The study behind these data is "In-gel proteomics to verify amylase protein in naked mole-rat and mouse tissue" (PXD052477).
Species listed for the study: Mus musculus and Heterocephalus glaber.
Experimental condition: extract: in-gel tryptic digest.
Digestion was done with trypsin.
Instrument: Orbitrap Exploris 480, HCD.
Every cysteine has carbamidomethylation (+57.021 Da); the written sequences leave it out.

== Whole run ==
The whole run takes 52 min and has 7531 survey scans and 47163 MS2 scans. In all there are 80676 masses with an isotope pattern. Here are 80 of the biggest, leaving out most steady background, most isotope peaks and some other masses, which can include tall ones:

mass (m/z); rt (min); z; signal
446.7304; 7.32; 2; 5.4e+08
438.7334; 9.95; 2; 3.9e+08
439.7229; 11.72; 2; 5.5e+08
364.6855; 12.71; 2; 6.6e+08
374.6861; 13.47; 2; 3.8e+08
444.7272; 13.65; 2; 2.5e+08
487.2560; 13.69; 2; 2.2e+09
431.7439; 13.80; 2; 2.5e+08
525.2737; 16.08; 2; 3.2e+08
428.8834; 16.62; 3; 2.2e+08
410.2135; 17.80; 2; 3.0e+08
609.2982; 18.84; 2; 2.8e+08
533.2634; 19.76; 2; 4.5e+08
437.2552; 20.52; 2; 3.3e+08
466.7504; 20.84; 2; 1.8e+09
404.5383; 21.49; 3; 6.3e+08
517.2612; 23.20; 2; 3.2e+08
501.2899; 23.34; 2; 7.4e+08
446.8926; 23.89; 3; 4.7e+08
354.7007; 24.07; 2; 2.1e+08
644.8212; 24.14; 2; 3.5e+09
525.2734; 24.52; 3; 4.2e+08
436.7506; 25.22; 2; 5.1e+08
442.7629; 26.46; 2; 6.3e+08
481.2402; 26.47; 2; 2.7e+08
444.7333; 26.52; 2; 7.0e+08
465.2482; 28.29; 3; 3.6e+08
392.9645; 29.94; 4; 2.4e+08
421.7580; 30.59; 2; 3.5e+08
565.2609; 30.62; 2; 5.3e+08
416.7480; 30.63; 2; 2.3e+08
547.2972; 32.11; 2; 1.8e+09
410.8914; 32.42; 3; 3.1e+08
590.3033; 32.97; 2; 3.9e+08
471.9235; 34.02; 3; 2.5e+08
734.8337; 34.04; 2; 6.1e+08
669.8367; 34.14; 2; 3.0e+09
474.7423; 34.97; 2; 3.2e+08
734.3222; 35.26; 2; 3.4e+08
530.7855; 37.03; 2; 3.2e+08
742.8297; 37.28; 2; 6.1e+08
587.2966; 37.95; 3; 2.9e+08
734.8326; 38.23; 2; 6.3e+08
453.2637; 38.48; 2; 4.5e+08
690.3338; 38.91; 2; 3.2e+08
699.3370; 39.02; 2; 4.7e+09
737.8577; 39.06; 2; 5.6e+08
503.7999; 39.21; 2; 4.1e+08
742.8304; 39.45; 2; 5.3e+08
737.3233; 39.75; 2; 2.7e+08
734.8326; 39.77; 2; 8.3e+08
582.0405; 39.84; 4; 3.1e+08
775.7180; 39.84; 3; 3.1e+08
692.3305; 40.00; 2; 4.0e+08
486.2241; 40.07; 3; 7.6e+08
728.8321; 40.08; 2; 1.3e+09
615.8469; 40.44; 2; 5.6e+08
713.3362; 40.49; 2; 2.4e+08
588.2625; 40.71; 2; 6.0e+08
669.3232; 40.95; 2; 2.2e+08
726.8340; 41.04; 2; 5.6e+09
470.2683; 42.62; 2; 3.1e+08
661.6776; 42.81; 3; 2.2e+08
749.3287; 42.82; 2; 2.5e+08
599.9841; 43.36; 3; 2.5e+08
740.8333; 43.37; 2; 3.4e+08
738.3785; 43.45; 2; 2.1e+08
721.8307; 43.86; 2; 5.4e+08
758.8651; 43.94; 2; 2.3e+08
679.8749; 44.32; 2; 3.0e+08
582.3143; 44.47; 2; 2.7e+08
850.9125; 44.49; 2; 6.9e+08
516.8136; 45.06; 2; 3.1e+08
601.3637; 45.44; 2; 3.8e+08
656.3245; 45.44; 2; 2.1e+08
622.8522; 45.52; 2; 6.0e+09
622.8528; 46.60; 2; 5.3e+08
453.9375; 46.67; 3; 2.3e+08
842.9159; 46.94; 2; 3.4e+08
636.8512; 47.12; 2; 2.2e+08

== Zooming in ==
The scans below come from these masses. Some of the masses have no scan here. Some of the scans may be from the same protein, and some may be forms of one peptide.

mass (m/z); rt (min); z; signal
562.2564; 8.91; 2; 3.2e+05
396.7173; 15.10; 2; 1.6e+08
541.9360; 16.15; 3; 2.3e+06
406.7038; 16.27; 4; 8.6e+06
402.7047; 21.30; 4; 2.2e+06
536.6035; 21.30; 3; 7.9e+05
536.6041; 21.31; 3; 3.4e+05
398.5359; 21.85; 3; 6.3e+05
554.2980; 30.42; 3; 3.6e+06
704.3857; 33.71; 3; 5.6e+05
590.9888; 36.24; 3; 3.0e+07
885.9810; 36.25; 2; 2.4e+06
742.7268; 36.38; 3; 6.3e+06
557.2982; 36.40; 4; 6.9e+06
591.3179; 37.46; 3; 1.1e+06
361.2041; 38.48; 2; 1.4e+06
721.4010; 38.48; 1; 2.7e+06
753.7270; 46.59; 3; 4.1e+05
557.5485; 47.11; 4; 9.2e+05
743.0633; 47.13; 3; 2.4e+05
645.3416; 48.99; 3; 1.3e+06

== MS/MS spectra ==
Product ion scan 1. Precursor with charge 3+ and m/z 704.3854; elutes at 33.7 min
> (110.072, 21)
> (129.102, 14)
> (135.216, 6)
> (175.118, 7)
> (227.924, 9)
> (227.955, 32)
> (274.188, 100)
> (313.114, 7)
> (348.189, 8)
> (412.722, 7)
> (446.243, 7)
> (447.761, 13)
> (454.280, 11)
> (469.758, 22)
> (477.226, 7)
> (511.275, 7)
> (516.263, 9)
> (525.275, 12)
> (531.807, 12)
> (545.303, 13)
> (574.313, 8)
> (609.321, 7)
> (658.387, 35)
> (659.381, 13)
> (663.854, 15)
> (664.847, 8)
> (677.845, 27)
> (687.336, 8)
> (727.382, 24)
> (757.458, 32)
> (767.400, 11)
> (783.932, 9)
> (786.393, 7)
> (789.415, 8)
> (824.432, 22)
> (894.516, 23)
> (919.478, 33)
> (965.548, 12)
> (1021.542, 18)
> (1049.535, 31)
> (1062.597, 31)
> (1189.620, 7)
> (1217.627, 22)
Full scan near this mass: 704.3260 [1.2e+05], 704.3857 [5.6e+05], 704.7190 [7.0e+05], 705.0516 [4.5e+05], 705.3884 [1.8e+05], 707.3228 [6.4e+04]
Fragment matches:
y1	175.12
y2	274.19
y4	446.24
y5	545.30
y6	658.39
y7	757.46
y8	894.52
y8++	447.76
y9	965.55
y10	1062.60
y10++	531.81
b4	454.28
b7	767.40
b8	824.43
b8++	412.72
b10	1049.54
b10++	525.28
b12	1217.63
b12++	609.32
b13++	677.85
b14++	727.38
b15++	783.93
b18++	919.48
b10-H2O++	516.26
a10	1021.54
immonium H	110.07
Best hit: PSRLPSEGPQPAHVIVGDVR
Reliability: 99%

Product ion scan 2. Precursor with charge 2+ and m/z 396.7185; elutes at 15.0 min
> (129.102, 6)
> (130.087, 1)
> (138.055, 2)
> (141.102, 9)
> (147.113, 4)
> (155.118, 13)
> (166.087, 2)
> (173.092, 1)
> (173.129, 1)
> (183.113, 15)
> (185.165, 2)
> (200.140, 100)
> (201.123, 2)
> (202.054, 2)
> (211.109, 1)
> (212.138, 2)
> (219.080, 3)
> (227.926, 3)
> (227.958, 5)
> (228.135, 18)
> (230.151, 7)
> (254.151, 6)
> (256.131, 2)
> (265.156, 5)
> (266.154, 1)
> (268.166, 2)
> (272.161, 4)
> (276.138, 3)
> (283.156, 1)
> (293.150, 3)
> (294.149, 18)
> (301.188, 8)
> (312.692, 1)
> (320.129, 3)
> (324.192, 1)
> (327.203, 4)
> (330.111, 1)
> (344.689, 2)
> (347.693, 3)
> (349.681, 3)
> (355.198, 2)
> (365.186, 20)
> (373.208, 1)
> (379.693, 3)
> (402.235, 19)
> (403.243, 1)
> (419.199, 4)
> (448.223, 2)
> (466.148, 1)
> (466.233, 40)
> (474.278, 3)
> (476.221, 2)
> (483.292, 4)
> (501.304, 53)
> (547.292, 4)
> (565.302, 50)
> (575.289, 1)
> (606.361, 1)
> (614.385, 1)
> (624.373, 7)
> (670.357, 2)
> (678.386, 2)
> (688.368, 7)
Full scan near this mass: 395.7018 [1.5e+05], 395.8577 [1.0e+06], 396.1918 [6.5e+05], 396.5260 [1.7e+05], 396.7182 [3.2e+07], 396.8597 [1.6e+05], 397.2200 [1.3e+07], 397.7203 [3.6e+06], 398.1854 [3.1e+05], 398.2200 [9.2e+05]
Fragment matches:
y1	147.11
y2	294.15
y3	365.19
y4	466.23
y5	565.30
y5++	283.16
y6	678.39
b2	228.14
b3	327.20
y1-H2O	129.10
y1-NH3	130.09
y2-CH4SO	230.15
y2-H2O	276.14
y3-CH4SO	301.19
y4-CH4SO	402.24
y4-H2O	448.22
y5-CH4SO	501.30
y5-H2O	547.29
y6-CH4SO	614.39
b2-NH3	211.11
a2	200.14
int(TA)	173.09
int(VT-CO)	173.13
int(VT-H2O)	183.11
int(VT)	201.12
int(AM[Oxidation])	219.08
int(VTA-H2O)	254.15
int(VTA)	272.16
int(TAM[Oxidation])	320.13
int(VTAM[Oxidation])	419.20
Best hit: NIVTAM[Oxidation]K
Reliability: 99%

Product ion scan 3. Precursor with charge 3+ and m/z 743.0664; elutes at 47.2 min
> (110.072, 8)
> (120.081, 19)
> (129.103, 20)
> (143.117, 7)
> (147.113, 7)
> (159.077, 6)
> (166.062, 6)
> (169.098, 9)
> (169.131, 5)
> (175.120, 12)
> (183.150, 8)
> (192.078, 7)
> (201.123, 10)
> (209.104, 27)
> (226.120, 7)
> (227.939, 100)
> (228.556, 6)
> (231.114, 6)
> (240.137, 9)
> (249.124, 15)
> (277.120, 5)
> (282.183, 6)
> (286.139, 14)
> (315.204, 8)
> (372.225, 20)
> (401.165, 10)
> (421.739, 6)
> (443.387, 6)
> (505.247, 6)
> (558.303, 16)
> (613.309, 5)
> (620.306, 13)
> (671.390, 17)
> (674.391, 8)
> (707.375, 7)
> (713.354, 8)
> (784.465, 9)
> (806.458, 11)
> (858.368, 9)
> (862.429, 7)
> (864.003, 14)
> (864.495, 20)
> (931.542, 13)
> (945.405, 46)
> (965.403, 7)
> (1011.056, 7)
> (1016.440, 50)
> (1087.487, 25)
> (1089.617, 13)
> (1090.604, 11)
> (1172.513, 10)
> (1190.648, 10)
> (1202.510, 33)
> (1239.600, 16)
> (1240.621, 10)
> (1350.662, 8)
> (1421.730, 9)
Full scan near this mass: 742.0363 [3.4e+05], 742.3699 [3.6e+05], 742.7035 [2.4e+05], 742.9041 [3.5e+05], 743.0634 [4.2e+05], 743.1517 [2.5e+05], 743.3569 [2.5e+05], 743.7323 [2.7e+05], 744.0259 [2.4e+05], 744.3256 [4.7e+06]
Fragment matches:
y1	147.11
y3	315.20
y4	372.23
y5	558.30
y6	671.39
y7	784.47
y8	931.54
y10	1089.62
y11	1190.65
y13	1421.73
b2	209.10
b7	707.38
b8	806.46
b12++	613.31
y1-H2O	129.10
y2-NH3	201.12
b14-H2O++	713.35
int(GPA)	226.12
immonium H	110.07
immonium F	120.08
Best hit: AHGVDKVVACTSAFLLWGPAK
Reliability: 99%

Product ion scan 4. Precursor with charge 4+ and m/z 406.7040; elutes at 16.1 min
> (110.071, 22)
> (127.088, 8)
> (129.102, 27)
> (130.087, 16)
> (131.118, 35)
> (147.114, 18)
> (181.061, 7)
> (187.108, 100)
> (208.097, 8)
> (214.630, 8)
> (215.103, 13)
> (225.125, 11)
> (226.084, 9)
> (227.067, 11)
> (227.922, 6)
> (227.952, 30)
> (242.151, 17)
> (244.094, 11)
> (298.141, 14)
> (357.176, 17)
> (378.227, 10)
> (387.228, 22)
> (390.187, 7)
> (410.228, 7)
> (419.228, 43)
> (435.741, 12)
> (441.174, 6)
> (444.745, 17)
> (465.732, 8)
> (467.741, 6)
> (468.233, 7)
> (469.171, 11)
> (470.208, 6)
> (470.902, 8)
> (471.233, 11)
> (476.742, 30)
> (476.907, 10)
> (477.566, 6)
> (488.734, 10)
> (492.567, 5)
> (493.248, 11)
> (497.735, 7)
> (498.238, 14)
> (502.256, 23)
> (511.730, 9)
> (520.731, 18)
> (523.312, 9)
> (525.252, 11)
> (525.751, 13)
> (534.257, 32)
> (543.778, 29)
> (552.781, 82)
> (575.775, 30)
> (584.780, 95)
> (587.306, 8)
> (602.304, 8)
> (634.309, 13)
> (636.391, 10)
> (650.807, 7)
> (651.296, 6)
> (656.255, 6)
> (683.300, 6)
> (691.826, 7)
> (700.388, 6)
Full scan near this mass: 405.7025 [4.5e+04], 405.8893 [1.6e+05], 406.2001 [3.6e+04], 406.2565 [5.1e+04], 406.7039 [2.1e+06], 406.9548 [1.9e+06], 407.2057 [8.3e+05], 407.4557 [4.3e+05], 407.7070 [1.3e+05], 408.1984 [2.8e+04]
Fragment matches:
y1	147.11
y4	587.31
y5	700.39
y6++	419.23
y7++	476.74
y8++	534.26
y9++	584.78
y9+++	390.19
y10++	634.31
y11++	691.83
b2	242.15
b3	357.18
y1-H2O	129.10
y1-NH3	130.09
y4-CH4SO	523.31
y5-CH4SO	636.39
y6-CH4SO++	387.23
y7-CH4SO++	444.75
y7-H2O++	467.74
y7-NH3++	468.23
y8-CH4SO++	502.26
y8-H2O++	525.25
y8-NH3++	525.75
y9-CH4SO++	552.78
y9-H2O++	575.78
b2-NH3	225.13
immonium H	110.07
Best hit: LQDVTDDHIRM[Oxidation]HK
Reliability: 99%

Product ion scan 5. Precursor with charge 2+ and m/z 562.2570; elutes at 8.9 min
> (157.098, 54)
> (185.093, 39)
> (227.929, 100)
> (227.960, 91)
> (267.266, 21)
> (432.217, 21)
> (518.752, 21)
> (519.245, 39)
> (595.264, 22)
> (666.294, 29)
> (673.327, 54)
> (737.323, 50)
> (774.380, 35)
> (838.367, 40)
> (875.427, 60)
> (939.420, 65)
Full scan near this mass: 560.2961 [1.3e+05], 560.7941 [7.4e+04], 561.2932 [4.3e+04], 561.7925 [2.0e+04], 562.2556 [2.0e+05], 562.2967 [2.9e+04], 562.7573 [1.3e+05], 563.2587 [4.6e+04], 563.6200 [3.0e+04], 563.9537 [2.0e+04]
Fragment matches:
y4	432.22
y5	519.25
y6	666.29
y7	737.32
y8	838.37
y9	939.42
b2	185.09
y7-CH4SO	673.33
a2	157.10
Best hit: SPTTAM[Oxidation]SEGAR
Reliability: 99%

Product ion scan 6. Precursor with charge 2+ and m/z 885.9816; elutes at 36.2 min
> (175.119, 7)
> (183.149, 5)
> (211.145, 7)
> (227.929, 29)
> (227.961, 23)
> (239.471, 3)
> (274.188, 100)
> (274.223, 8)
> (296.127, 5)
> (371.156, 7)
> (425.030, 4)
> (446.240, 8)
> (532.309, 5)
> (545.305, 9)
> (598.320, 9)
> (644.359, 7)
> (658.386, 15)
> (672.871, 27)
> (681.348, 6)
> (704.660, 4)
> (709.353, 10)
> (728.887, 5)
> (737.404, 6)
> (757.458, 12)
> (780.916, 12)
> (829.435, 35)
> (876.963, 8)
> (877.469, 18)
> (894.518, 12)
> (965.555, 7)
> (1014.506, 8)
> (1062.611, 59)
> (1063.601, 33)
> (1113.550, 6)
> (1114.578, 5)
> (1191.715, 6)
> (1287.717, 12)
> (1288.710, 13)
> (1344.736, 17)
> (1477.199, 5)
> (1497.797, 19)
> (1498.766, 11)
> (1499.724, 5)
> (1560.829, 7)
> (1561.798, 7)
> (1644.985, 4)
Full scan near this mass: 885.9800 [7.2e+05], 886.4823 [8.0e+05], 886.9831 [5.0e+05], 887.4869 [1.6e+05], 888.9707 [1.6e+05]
Relative to scan 1, the neutral mass is about 340.19 Da lighter. Shared peaks include that scan's y2, y4, y5, y6, y7, y8, y9 and y10. Moved by the same mass: scan 1's b10 to 709.35 (b7 here).
Fragment matches:
y1	175.12
y2	274.19
y4	446.24
y5	545.31
y6	658.39
y7	757.46
y8	894.52
y9	965.56
y10	1062.61
y12	1287.72
y12++	644.36
y13	1344.74
y13++	672.87
y14++	737.40
y15	1560.83
y15++	780.92
y16++	829.44
b2	211.15
b7	709.35
b10	1014.51
b11	1113.55
b15	1497.80
y14-NH3++	728.89
a2	183.15
precursor-H2O++	876.96
precursor-NH3++	877.47
int(PSEG)	371.16
y12 isotope	1288.71
Best hit: LPSEGPQPAHVIVGDVR
Reliability: 99%

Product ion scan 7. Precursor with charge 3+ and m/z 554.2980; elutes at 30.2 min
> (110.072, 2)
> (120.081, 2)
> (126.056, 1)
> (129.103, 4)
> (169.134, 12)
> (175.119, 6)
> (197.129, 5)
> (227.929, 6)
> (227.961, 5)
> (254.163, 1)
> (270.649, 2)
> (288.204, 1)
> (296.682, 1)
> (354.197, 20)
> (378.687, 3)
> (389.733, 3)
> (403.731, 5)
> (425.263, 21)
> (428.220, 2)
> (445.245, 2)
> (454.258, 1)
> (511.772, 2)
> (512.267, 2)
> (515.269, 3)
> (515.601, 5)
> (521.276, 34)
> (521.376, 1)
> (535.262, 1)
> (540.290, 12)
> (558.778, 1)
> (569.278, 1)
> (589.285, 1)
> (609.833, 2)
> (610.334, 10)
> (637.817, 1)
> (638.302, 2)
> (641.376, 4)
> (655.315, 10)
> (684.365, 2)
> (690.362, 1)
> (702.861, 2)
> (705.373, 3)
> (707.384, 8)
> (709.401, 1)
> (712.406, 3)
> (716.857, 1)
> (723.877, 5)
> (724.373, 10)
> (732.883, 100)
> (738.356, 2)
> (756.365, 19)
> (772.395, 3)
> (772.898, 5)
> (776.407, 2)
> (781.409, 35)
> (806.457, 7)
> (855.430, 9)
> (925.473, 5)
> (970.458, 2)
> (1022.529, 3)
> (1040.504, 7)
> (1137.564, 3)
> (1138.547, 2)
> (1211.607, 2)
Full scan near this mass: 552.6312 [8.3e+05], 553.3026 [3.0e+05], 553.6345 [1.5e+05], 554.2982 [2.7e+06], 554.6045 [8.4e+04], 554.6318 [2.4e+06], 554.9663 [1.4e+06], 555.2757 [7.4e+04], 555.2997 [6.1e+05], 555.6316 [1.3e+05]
Fragment matches:
y1	175.12
y2	288.20
y3	425.26
y4	540.29
y4++	270.65
y5	655.32
y6	756.37
y6++	378.69
y7	855.43
y7++	428.22
y8	970.46
y10	1211.61
y12++	732.88
y13++	781.41
y13+++	521.28
b2	197.13
b7	806.46
b7++	403.73
y6-H2O	738.36
y12-H2O++	723.88
y12-NH3++	724.37
y13-NH3++	772.90
a2	169.13
int(PR)	254.16
int(PRLQD)	610.33
int(PPRLQD)	707.38
int(PRLQDV)	709.40
immonium H	110.07
Best hit: VPPRLQDVTDDHIR
Reliability: 99%

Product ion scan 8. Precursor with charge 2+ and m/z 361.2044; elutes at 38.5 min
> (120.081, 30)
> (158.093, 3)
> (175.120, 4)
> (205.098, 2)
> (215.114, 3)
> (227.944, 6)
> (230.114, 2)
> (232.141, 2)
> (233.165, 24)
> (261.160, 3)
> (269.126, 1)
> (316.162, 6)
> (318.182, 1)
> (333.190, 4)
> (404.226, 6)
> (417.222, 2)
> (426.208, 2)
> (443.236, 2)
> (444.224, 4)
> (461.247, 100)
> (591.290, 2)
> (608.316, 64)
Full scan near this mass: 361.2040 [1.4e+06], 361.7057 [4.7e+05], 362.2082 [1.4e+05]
Fragment matches:
y1	175.12
y2	232.14
y3	333.19
y4	404.23
y5	461.25
y6	608.32
b2	261.16
b3	318.18
y1-NH3	158.09
y2-NH3	215.11
y3-NH3	316.16
y5-H2O	443.24
y5-NH3	444.22
y6-NH3	591.29
a2	233.17
int(FG)	205.10
int(GAT)	230.11
immonium F	120.08
Best hit: IFGATGR
Reliability: 99%

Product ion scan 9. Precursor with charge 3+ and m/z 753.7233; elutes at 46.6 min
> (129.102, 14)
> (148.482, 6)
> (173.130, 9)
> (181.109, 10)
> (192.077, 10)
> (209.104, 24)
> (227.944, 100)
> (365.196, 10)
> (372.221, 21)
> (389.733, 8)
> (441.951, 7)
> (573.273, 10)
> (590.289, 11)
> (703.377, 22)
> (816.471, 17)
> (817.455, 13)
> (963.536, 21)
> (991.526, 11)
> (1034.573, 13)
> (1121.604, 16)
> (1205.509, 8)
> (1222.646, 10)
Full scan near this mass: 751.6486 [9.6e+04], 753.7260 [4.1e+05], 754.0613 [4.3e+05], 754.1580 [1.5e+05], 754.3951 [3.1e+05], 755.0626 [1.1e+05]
Against scan 3, this peptide measures about 31.97 Da heavier. Shared peaks include scan 3's b2 and y4. Moved by the same mass: scan 3's y6 to 703.38, y10 to 1121.60, y11 to 1222.65.
Fragment matches:
y4	372.22
y5	590.29
y6	703.38
y7	816.47
y8	963.54
y9	1034.57
y10	1121.60
y11	1222.65
b2	209.10
b4	365.20
y1-H2O	129.10
y5-NH3	573.27
a2	181.11
Best hit: AHGVDKVVACTSAFLLW[Dioxidation]GPAK
Reliability: 90%

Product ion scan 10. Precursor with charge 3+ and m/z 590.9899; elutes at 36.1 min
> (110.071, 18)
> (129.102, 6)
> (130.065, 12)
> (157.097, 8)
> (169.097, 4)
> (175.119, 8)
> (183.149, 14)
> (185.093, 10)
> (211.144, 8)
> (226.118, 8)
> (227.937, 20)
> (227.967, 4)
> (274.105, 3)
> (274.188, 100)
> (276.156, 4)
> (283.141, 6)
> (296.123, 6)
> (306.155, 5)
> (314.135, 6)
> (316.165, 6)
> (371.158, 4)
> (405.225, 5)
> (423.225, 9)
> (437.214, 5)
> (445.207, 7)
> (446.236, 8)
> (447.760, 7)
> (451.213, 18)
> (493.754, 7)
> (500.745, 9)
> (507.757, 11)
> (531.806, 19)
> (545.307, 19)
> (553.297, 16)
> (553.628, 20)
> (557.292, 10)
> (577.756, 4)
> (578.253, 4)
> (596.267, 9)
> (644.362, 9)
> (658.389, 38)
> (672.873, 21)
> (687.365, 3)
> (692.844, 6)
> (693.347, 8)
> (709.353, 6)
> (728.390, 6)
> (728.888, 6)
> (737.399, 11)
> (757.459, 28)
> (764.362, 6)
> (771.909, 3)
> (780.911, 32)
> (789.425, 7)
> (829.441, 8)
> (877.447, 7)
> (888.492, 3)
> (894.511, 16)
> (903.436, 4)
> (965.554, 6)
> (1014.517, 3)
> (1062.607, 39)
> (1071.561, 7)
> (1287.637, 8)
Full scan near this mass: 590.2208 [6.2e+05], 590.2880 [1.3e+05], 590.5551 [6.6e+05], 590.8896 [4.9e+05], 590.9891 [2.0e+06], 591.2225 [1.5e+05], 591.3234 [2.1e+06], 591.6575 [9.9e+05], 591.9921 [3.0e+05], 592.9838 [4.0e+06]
Same neutral mass as scan 6, at another charge and at about the same time. Shared peaks include that scan's y8, y9, y10, y12++, y13++, y14++, y15++ and y16++.
Fragment matches:
y1	175.12
y2	274.19
y4	446.24
y5	545.31
y6	658.39
y7	757.46
y8	894.51
y8++	447.76
y9	965.55
y10	1062.61
y10++	531.81
y12++	644.36
y13++	672.87
y14++	737.40
y15++	780.91
y16++	829.44
y16+++	553.30
b2	211.14
b7	709.35
b9	877.45
b10	1014.52
b10++	507.76
b11++	557.29
y14-H2O++	728.39
y14-NH3++	728.89
y15-H2O++	771.91
a2	183.15
int(VG-CO)	129.10
int(VG)	157.10
int(PA)	169.10
int(PS)	185.09
int(PQ)	226.12
int(SEG)	274.11
int(GPQ)	283.14
int(PSE-H2O)	296.12
int(PAH)	306.16
int(PSE)	314.14
int(PSEG)	371.16
int(PAHV)	405.23
int(PSEGPQ)	596.27
immonium H	110.07
y16+++ isotope	553.63
Best hit: LPSEGPQPAHVIVGDVR
Reliability: 99%

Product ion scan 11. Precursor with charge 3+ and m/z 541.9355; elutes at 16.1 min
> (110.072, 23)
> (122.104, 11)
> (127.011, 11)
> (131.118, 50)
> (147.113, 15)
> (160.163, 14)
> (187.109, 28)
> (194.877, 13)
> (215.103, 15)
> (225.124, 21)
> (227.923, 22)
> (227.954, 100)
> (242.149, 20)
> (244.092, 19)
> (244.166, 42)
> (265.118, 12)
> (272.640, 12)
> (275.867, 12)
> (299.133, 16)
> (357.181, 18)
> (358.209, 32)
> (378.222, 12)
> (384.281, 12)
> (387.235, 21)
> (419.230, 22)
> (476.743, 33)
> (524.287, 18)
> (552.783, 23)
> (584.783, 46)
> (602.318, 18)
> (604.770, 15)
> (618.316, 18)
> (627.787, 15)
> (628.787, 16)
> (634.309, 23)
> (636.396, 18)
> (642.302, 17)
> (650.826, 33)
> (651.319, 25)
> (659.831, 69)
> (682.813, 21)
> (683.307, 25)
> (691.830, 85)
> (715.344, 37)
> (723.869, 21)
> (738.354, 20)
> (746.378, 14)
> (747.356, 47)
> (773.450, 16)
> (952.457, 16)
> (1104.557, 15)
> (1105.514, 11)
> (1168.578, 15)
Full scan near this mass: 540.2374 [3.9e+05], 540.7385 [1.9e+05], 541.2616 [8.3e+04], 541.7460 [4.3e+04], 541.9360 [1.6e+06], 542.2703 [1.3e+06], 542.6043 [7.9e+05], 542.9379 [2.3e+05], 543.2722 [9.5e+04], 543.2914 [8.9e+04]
Same neutral mass as scan 4, in a different charge state and at about the same time. Shared peaks include scan 4's b2, b3, y1, y6++, y7++, y9++, y10++ and y11++.
Fragment matches:
y1	147.11
y6++	419.23
y7++	476.74
y9++	584.78
y10++	634.31
y11++	691.83
b2	242.15
b3	357.18
y5-CH4SO	636.40
y6-CH4SO	773.45
y9-CH4SO	1104.56
y9-CH4SO++	552.78
y10-CH4SO++	602.32
y11-CH4SO++	659.83
b2-NH3	225.12
immonium H	110.07
Best hit: LQDVTDDHIRM[Oxidation]HK
Reliability: 99%

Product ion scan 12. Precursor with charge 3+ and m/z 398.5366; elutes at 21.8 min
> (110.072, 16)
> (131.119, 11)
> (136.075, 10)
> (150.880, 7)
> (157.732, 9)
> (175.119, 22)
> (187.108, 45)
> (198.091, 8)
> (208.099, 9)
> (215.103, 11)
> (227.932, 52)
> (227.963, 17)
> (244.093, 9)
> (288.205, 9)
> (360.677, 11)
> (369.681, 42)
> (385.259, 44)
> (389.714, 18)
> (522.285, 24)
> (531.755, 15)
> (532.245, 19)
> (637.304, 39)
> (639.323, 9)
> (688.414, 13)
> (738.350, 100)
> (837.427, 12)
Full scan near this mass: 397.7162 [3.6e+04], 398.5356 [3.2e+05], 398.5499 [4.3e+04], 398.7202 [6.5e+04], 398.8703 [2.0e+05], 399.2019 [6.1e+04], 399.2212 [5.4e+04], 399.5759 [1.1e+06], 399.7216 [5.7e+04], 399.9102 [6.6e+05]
Fragment matches:
y1	175.12
y2	288.21
y4	522.29
y5	637.30
y6	738.35
y6++	369.68
y7	837.43
y6-H2O++	360.68
y9-H2O++	531.76
y9-NH3++	532.25
int(DV-CO)	187.11
int(DV)	215.10
int(QD)	244.09
immonium H	110.07
Best hit: LQDVTDD[Dehydrated]HIR
Reliability: 80%
Other contenders: LQDVTD[Dehydrated]DHIR [5%]
The doubt is over which residue is modified.

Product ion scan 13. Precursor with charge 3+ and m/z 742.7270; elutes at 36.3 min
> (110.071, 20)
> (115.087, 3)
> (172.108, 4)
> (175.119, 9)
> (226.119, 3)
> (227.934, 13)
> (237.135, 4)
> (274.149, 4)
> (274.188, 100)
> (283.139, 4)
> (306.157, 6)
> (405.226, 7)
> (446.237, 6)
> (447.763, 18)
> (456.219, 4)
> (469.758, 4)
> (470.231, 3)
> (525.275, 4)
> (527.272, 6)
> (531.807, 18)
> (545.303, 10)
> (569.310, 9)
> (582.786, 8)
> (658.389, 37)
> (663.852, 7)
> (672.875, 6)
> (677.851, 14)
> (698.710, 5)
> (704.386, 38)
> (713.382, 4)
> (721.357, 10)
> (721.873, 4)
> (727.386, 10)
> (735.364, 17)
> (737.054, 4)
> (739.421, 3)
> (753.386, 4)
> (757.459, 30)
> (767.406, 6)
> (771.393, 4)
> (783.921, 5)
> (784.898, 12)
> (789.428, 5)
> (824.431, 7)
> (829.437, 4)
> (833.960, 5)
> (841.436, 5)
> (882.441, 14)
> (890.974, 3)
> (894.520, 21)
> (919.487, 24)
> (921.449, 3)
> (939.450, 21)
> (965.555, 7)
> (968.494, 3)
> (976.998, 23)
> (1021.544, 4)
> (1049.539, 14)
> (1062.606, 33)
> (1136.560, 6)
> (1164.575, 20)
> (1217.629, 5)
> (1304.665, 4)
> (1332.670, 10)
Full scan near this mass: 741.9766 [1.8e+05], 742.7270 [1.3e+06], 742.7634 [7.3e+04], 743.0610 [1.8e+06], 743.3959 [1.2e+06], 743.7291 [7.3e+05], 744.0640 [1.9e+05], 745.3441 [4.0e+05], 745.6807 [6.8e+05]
Compared with scan 1, the neutral mass is about 115.02 Da heavier. Recurring here: that scan's y5, y6, y7, y8, y8++, y9, y10 and y10++. Shifted by that mass, divided by the ion's charge: scan 1's b4 to 569.31 (b5 here), b7 to 882.44 (b8 here), b8 to 939.45 (b9 here), b8++ to 470.23 (b9++ here), b10 to 1164.58 (b11 here).
Fragment matches:
y1	175.12
y2	274.19
y4	446.24
y5	545.30
y6	658.39
y7	757.46
y8	894.52
y8++	447.76
y9	965.56
y10	1062.61
y10++	531.81
y13++	672.88
y16++	829.44
y20+++	704.39
b4	456.22
b5	569.31
b7	753.39
b8	882.44
b9	939.45
b9++	470.23
b11	1164.58
b11++	582.79
b13	1332.67
b14++	735.36
b15++	784.90
b16++	841.44
b17++	890.97
b18++	919.49
b19++	977.00
b9-H2O	921.45
b19-NH3++	968.49
a13	1304.67
precursor-NH3+++	737.05
int(PQ)	226.12
int(HV)	237.14
int(GPQ)	283.14
int(PAH)	306.16
int(PAHV)	405.23
immonium H	110.07
Best hit: DPSRLPSEGPQPAHVIVGDVR
Reliability: 99%

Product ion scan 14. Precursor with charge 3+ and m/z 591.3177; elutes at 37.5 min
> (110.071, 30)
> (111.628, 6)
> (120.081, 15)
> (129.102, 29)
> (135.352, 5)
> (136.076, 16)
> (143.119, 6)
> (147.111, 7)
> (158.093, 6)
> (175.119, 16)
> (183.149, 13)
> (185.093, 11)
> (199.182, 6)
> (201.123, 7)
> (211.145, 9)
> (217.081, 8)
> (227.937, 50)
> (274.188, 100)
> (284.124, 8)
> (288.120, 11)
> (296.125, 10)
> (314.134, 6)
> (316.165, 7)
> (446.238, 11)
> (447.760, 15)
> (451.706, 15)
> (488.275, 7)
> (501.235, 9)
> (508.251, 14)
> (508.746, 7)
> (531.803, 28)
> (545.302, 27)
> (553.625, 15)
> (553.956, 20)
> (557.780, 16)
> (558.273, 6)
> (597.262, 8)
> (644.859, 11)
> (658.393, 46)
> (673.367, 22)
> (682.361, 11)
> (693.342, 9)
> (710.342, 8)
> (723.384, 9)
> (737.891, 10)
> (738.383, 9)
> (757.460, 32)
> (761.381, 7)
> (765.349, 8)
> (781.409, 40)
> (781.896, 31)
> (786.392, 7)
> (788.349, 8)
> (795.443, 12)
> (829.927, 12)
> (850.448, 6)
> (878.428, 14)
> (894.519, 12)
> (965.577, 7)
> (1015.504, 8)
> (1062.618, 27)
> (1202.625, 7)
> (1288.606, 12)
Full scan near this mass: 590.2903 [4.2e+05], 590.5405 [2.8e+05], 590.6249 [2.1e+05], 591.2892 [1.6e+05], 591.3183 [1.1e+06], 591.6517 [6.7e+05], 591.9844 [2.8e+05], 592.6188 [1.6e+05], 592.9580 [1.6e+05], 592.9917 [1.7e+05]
Against scan 6, this peptide measures about 0.98 Da heavier. Shared peaks include scan 6's y1, y2, y4, y5, y6, y7, y8 and y10. Moved by the same mass, divided by the ion's charge: scan 6's b7 to 710.34, b10 to 1015.50, y12++ to 644.86, y13++ to 673.37, y14++ to 737.89.
Fragment matches:
y1	175.12
y2	274.19
y4	446.24
y5	545.30
y6	658.39
y7	757.46
y8	894.52
y8++	447.76
y10	1062.62
y10++	531.80
y12++	644.86
y13++	673.37
y14++	737.89
y15++	781.41
y16++	829.93
y16+++	553.63
b2	211.15
b7	710.34
b9	878.43
b10	1015.50
b10++	508.25
b11++	557.78
y1-NH3	158.09
a2	183.15
int(PS)	185.09
int(SE)	217.08
int(EGP)	284.12
int(PSE-H2O)	296.13
int(PSE)	314.13
immonium H	110.07
y16+++ isotope	553.96
Best hit: LPSEGPQ[Deamidated]PAHVIVGDVR
Reliability: 98%

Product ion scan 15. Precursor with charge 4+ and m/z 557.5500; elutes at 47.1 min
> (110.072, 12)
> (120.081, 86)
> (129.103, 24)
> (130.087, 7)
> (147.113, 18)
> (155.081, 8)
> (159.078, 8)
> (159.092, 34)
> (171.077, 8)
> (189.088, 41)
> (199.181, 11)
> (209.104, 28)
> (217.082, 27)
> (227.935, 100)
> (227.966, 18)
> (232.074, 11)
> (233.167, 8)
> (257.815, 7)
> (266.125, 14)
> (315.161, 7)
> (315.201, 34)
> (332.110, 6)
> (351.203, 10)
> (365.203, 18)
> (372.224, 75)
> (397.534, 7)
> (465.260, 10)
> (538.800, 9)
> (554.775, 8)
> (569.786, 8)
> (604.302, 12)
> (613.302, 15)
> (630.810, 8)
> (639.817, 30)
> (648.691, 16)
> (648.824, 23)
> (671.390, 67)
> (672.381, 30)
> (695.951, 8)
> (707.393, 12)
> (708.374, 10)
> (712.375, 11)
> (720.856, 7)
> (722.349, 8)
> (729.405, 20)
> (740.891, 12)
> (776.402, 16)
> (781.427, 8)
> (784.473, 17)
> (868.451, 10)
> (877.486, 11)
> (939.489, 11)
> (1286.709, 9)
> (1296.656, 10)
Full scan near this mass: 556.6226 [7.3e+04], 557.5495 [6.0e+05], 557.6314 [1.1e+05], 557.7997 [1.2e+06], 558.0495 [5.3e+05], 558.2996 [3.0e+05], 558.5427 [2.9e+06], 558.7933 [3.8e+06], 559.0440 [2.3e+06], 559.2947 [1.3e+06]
Same neutral mass as scan 3, in a different charge state and at about the same time. The peaks in common include that scan's b2, b12++, y1, y3, y4, y6 and y7.
Fragment matches:
y1	147.11
y3	315.20
y4	372.22
y6	671.39
y7	784.47
b2	209.10
b3	266.13
b7	707.39
b9	877.49
b11++	569.79
b12++	613.30
b13	1296.66
b13++	648.82
b14++	722.35
y1-H2O	129.10
y1-NH3	130.09
b12-H2O++	604.30
b13-H2O++	639.82
int(GP)	155.08
int(SA)	159.08
int(TS-H2O)	171.08
int(TS)	189.09
int(AC)	232.07
immonium H	110.07
immonium F	120.08
immonium W	159.09
Best hit: AHGVDKVVACTSAFLLWGPAK
Reliability: 99%

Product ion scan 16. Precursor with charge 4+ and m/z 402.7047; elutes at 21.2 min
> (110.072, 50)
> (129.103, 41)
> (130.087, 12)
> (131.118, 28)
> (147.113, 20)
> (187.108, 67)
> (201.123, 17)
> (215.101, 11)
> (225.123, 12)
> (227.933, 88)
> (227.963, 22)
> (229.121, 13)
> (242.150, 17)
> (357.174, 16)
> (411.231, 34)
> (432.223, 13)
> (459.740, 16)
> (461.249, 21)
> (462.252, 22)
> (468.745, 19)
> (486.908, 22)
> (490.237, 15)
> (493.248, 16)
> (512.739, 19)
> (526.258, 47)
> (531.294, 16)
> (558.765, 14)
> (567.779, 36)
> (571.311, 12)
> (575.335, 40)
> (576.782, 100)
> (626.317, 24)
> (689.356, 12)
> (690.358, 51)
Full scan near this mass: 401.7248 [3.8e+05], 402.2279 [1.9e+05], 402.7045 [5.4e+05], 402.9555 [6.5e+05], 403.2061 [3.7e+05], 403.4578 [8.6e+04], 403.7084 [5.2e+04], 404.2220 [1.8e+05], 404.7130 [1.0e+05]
Compared with scan 11, the neutral mass is about 15.99 Da lighter. Recurring here: scan 11's b2, b3 and y1. Moved by the same mass, divided by the ion's charge: scan 11's y6++ to 411.23, y7++ to 468.75, y9++ to 576.78, y10++ to 626.32.
Fragment matches:
y1	147.11
y4	571.31
y6++	411.23
y7++	468.75
y8++	526.26
y9++	576.78
y10++	626.32
b2	242.15
b3	357.17
y1-H2O	129.10
y1-NH3	130.09
y7-H2O++	459.74
y9-H2O++	567.78
b2-NH3	225.12
int(DV-CO)	187.11
int(VT)	201.12
int(DV)	215.10
immonium H	110.07
Best hit: LQDVTDDHIRMHK
Reliability: 99%

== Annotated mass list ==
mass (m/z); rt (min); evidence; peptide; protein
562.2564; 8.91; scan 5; SPTTAM[Oxidation]SEGAR; BLVRB
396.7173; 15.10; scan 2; NIVTAM[Oxidation]K; BLVRB
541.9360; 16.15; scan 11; LQDVTDDHIRM[Oxidation]HK; BLVRB
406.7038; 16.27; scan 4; LQDVTDDHIRM[Oxidation]HK; BLVRB
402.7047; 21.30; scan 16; LQDVTDDHIRMHK; BLVRB
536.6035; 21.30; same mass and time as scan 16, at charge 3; LQDVTDDHIRMHK; BLVRB
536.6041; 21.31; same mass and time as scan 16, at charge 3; LQDVTDDHIRMHK; BLVRB
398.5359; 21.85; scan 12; LQDVTDD[Dehydrated]HIR (site uncertain); BLVRB
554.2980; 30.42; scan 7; VPPRLQDVTDDHIR; BLVRB
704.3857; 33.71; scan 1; PSRLPSEGPQPAHVIVGDVR; BLVRB
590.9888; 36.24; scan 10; LPSEGPQPAHVIVGDVR; BLVRB
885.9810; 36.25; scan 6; LPSEGPQPAHVIVGDVR; BLVRB
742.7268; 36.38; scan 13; DPSRLPSEGPQPAHVIVGDVR; BLVRB
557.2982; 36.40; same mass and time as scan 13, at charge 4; DPSRLPSEGPQPAHVIVGDVR; BLVRB
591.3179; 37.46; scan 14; LPSEGPQ[Deamidated]PAHVIVGDVR; BLVRB
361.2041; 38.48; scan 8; IFGATGR; BLVRB
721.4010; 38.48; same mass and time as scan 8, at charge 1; IFGATGR; BLVRB
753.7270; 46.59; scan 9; AHGVDKVVACTSAFLLW[Dioxidation]GPAK; BLVRB
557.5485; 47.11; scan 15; AHGVDKVVACTSAFLLWGPAK; BLVRB
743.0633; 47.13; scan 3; AHGVDKVVACTSAFLLWGPAK; BLVRB
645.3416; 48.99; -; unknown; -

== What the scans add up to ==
- Scans 1, 2, 3, 4, 5, 6, 7, 8, 9, 10, 11, 12, 13, 14, 15 and 16: 10 peptides of Flavin reductase (NADPH) (BLVRB, A0A0P6JUR8, Heterocephalus glaber). These scans cover residues 8-14, 36-56 and 82-137 of its 206 residues.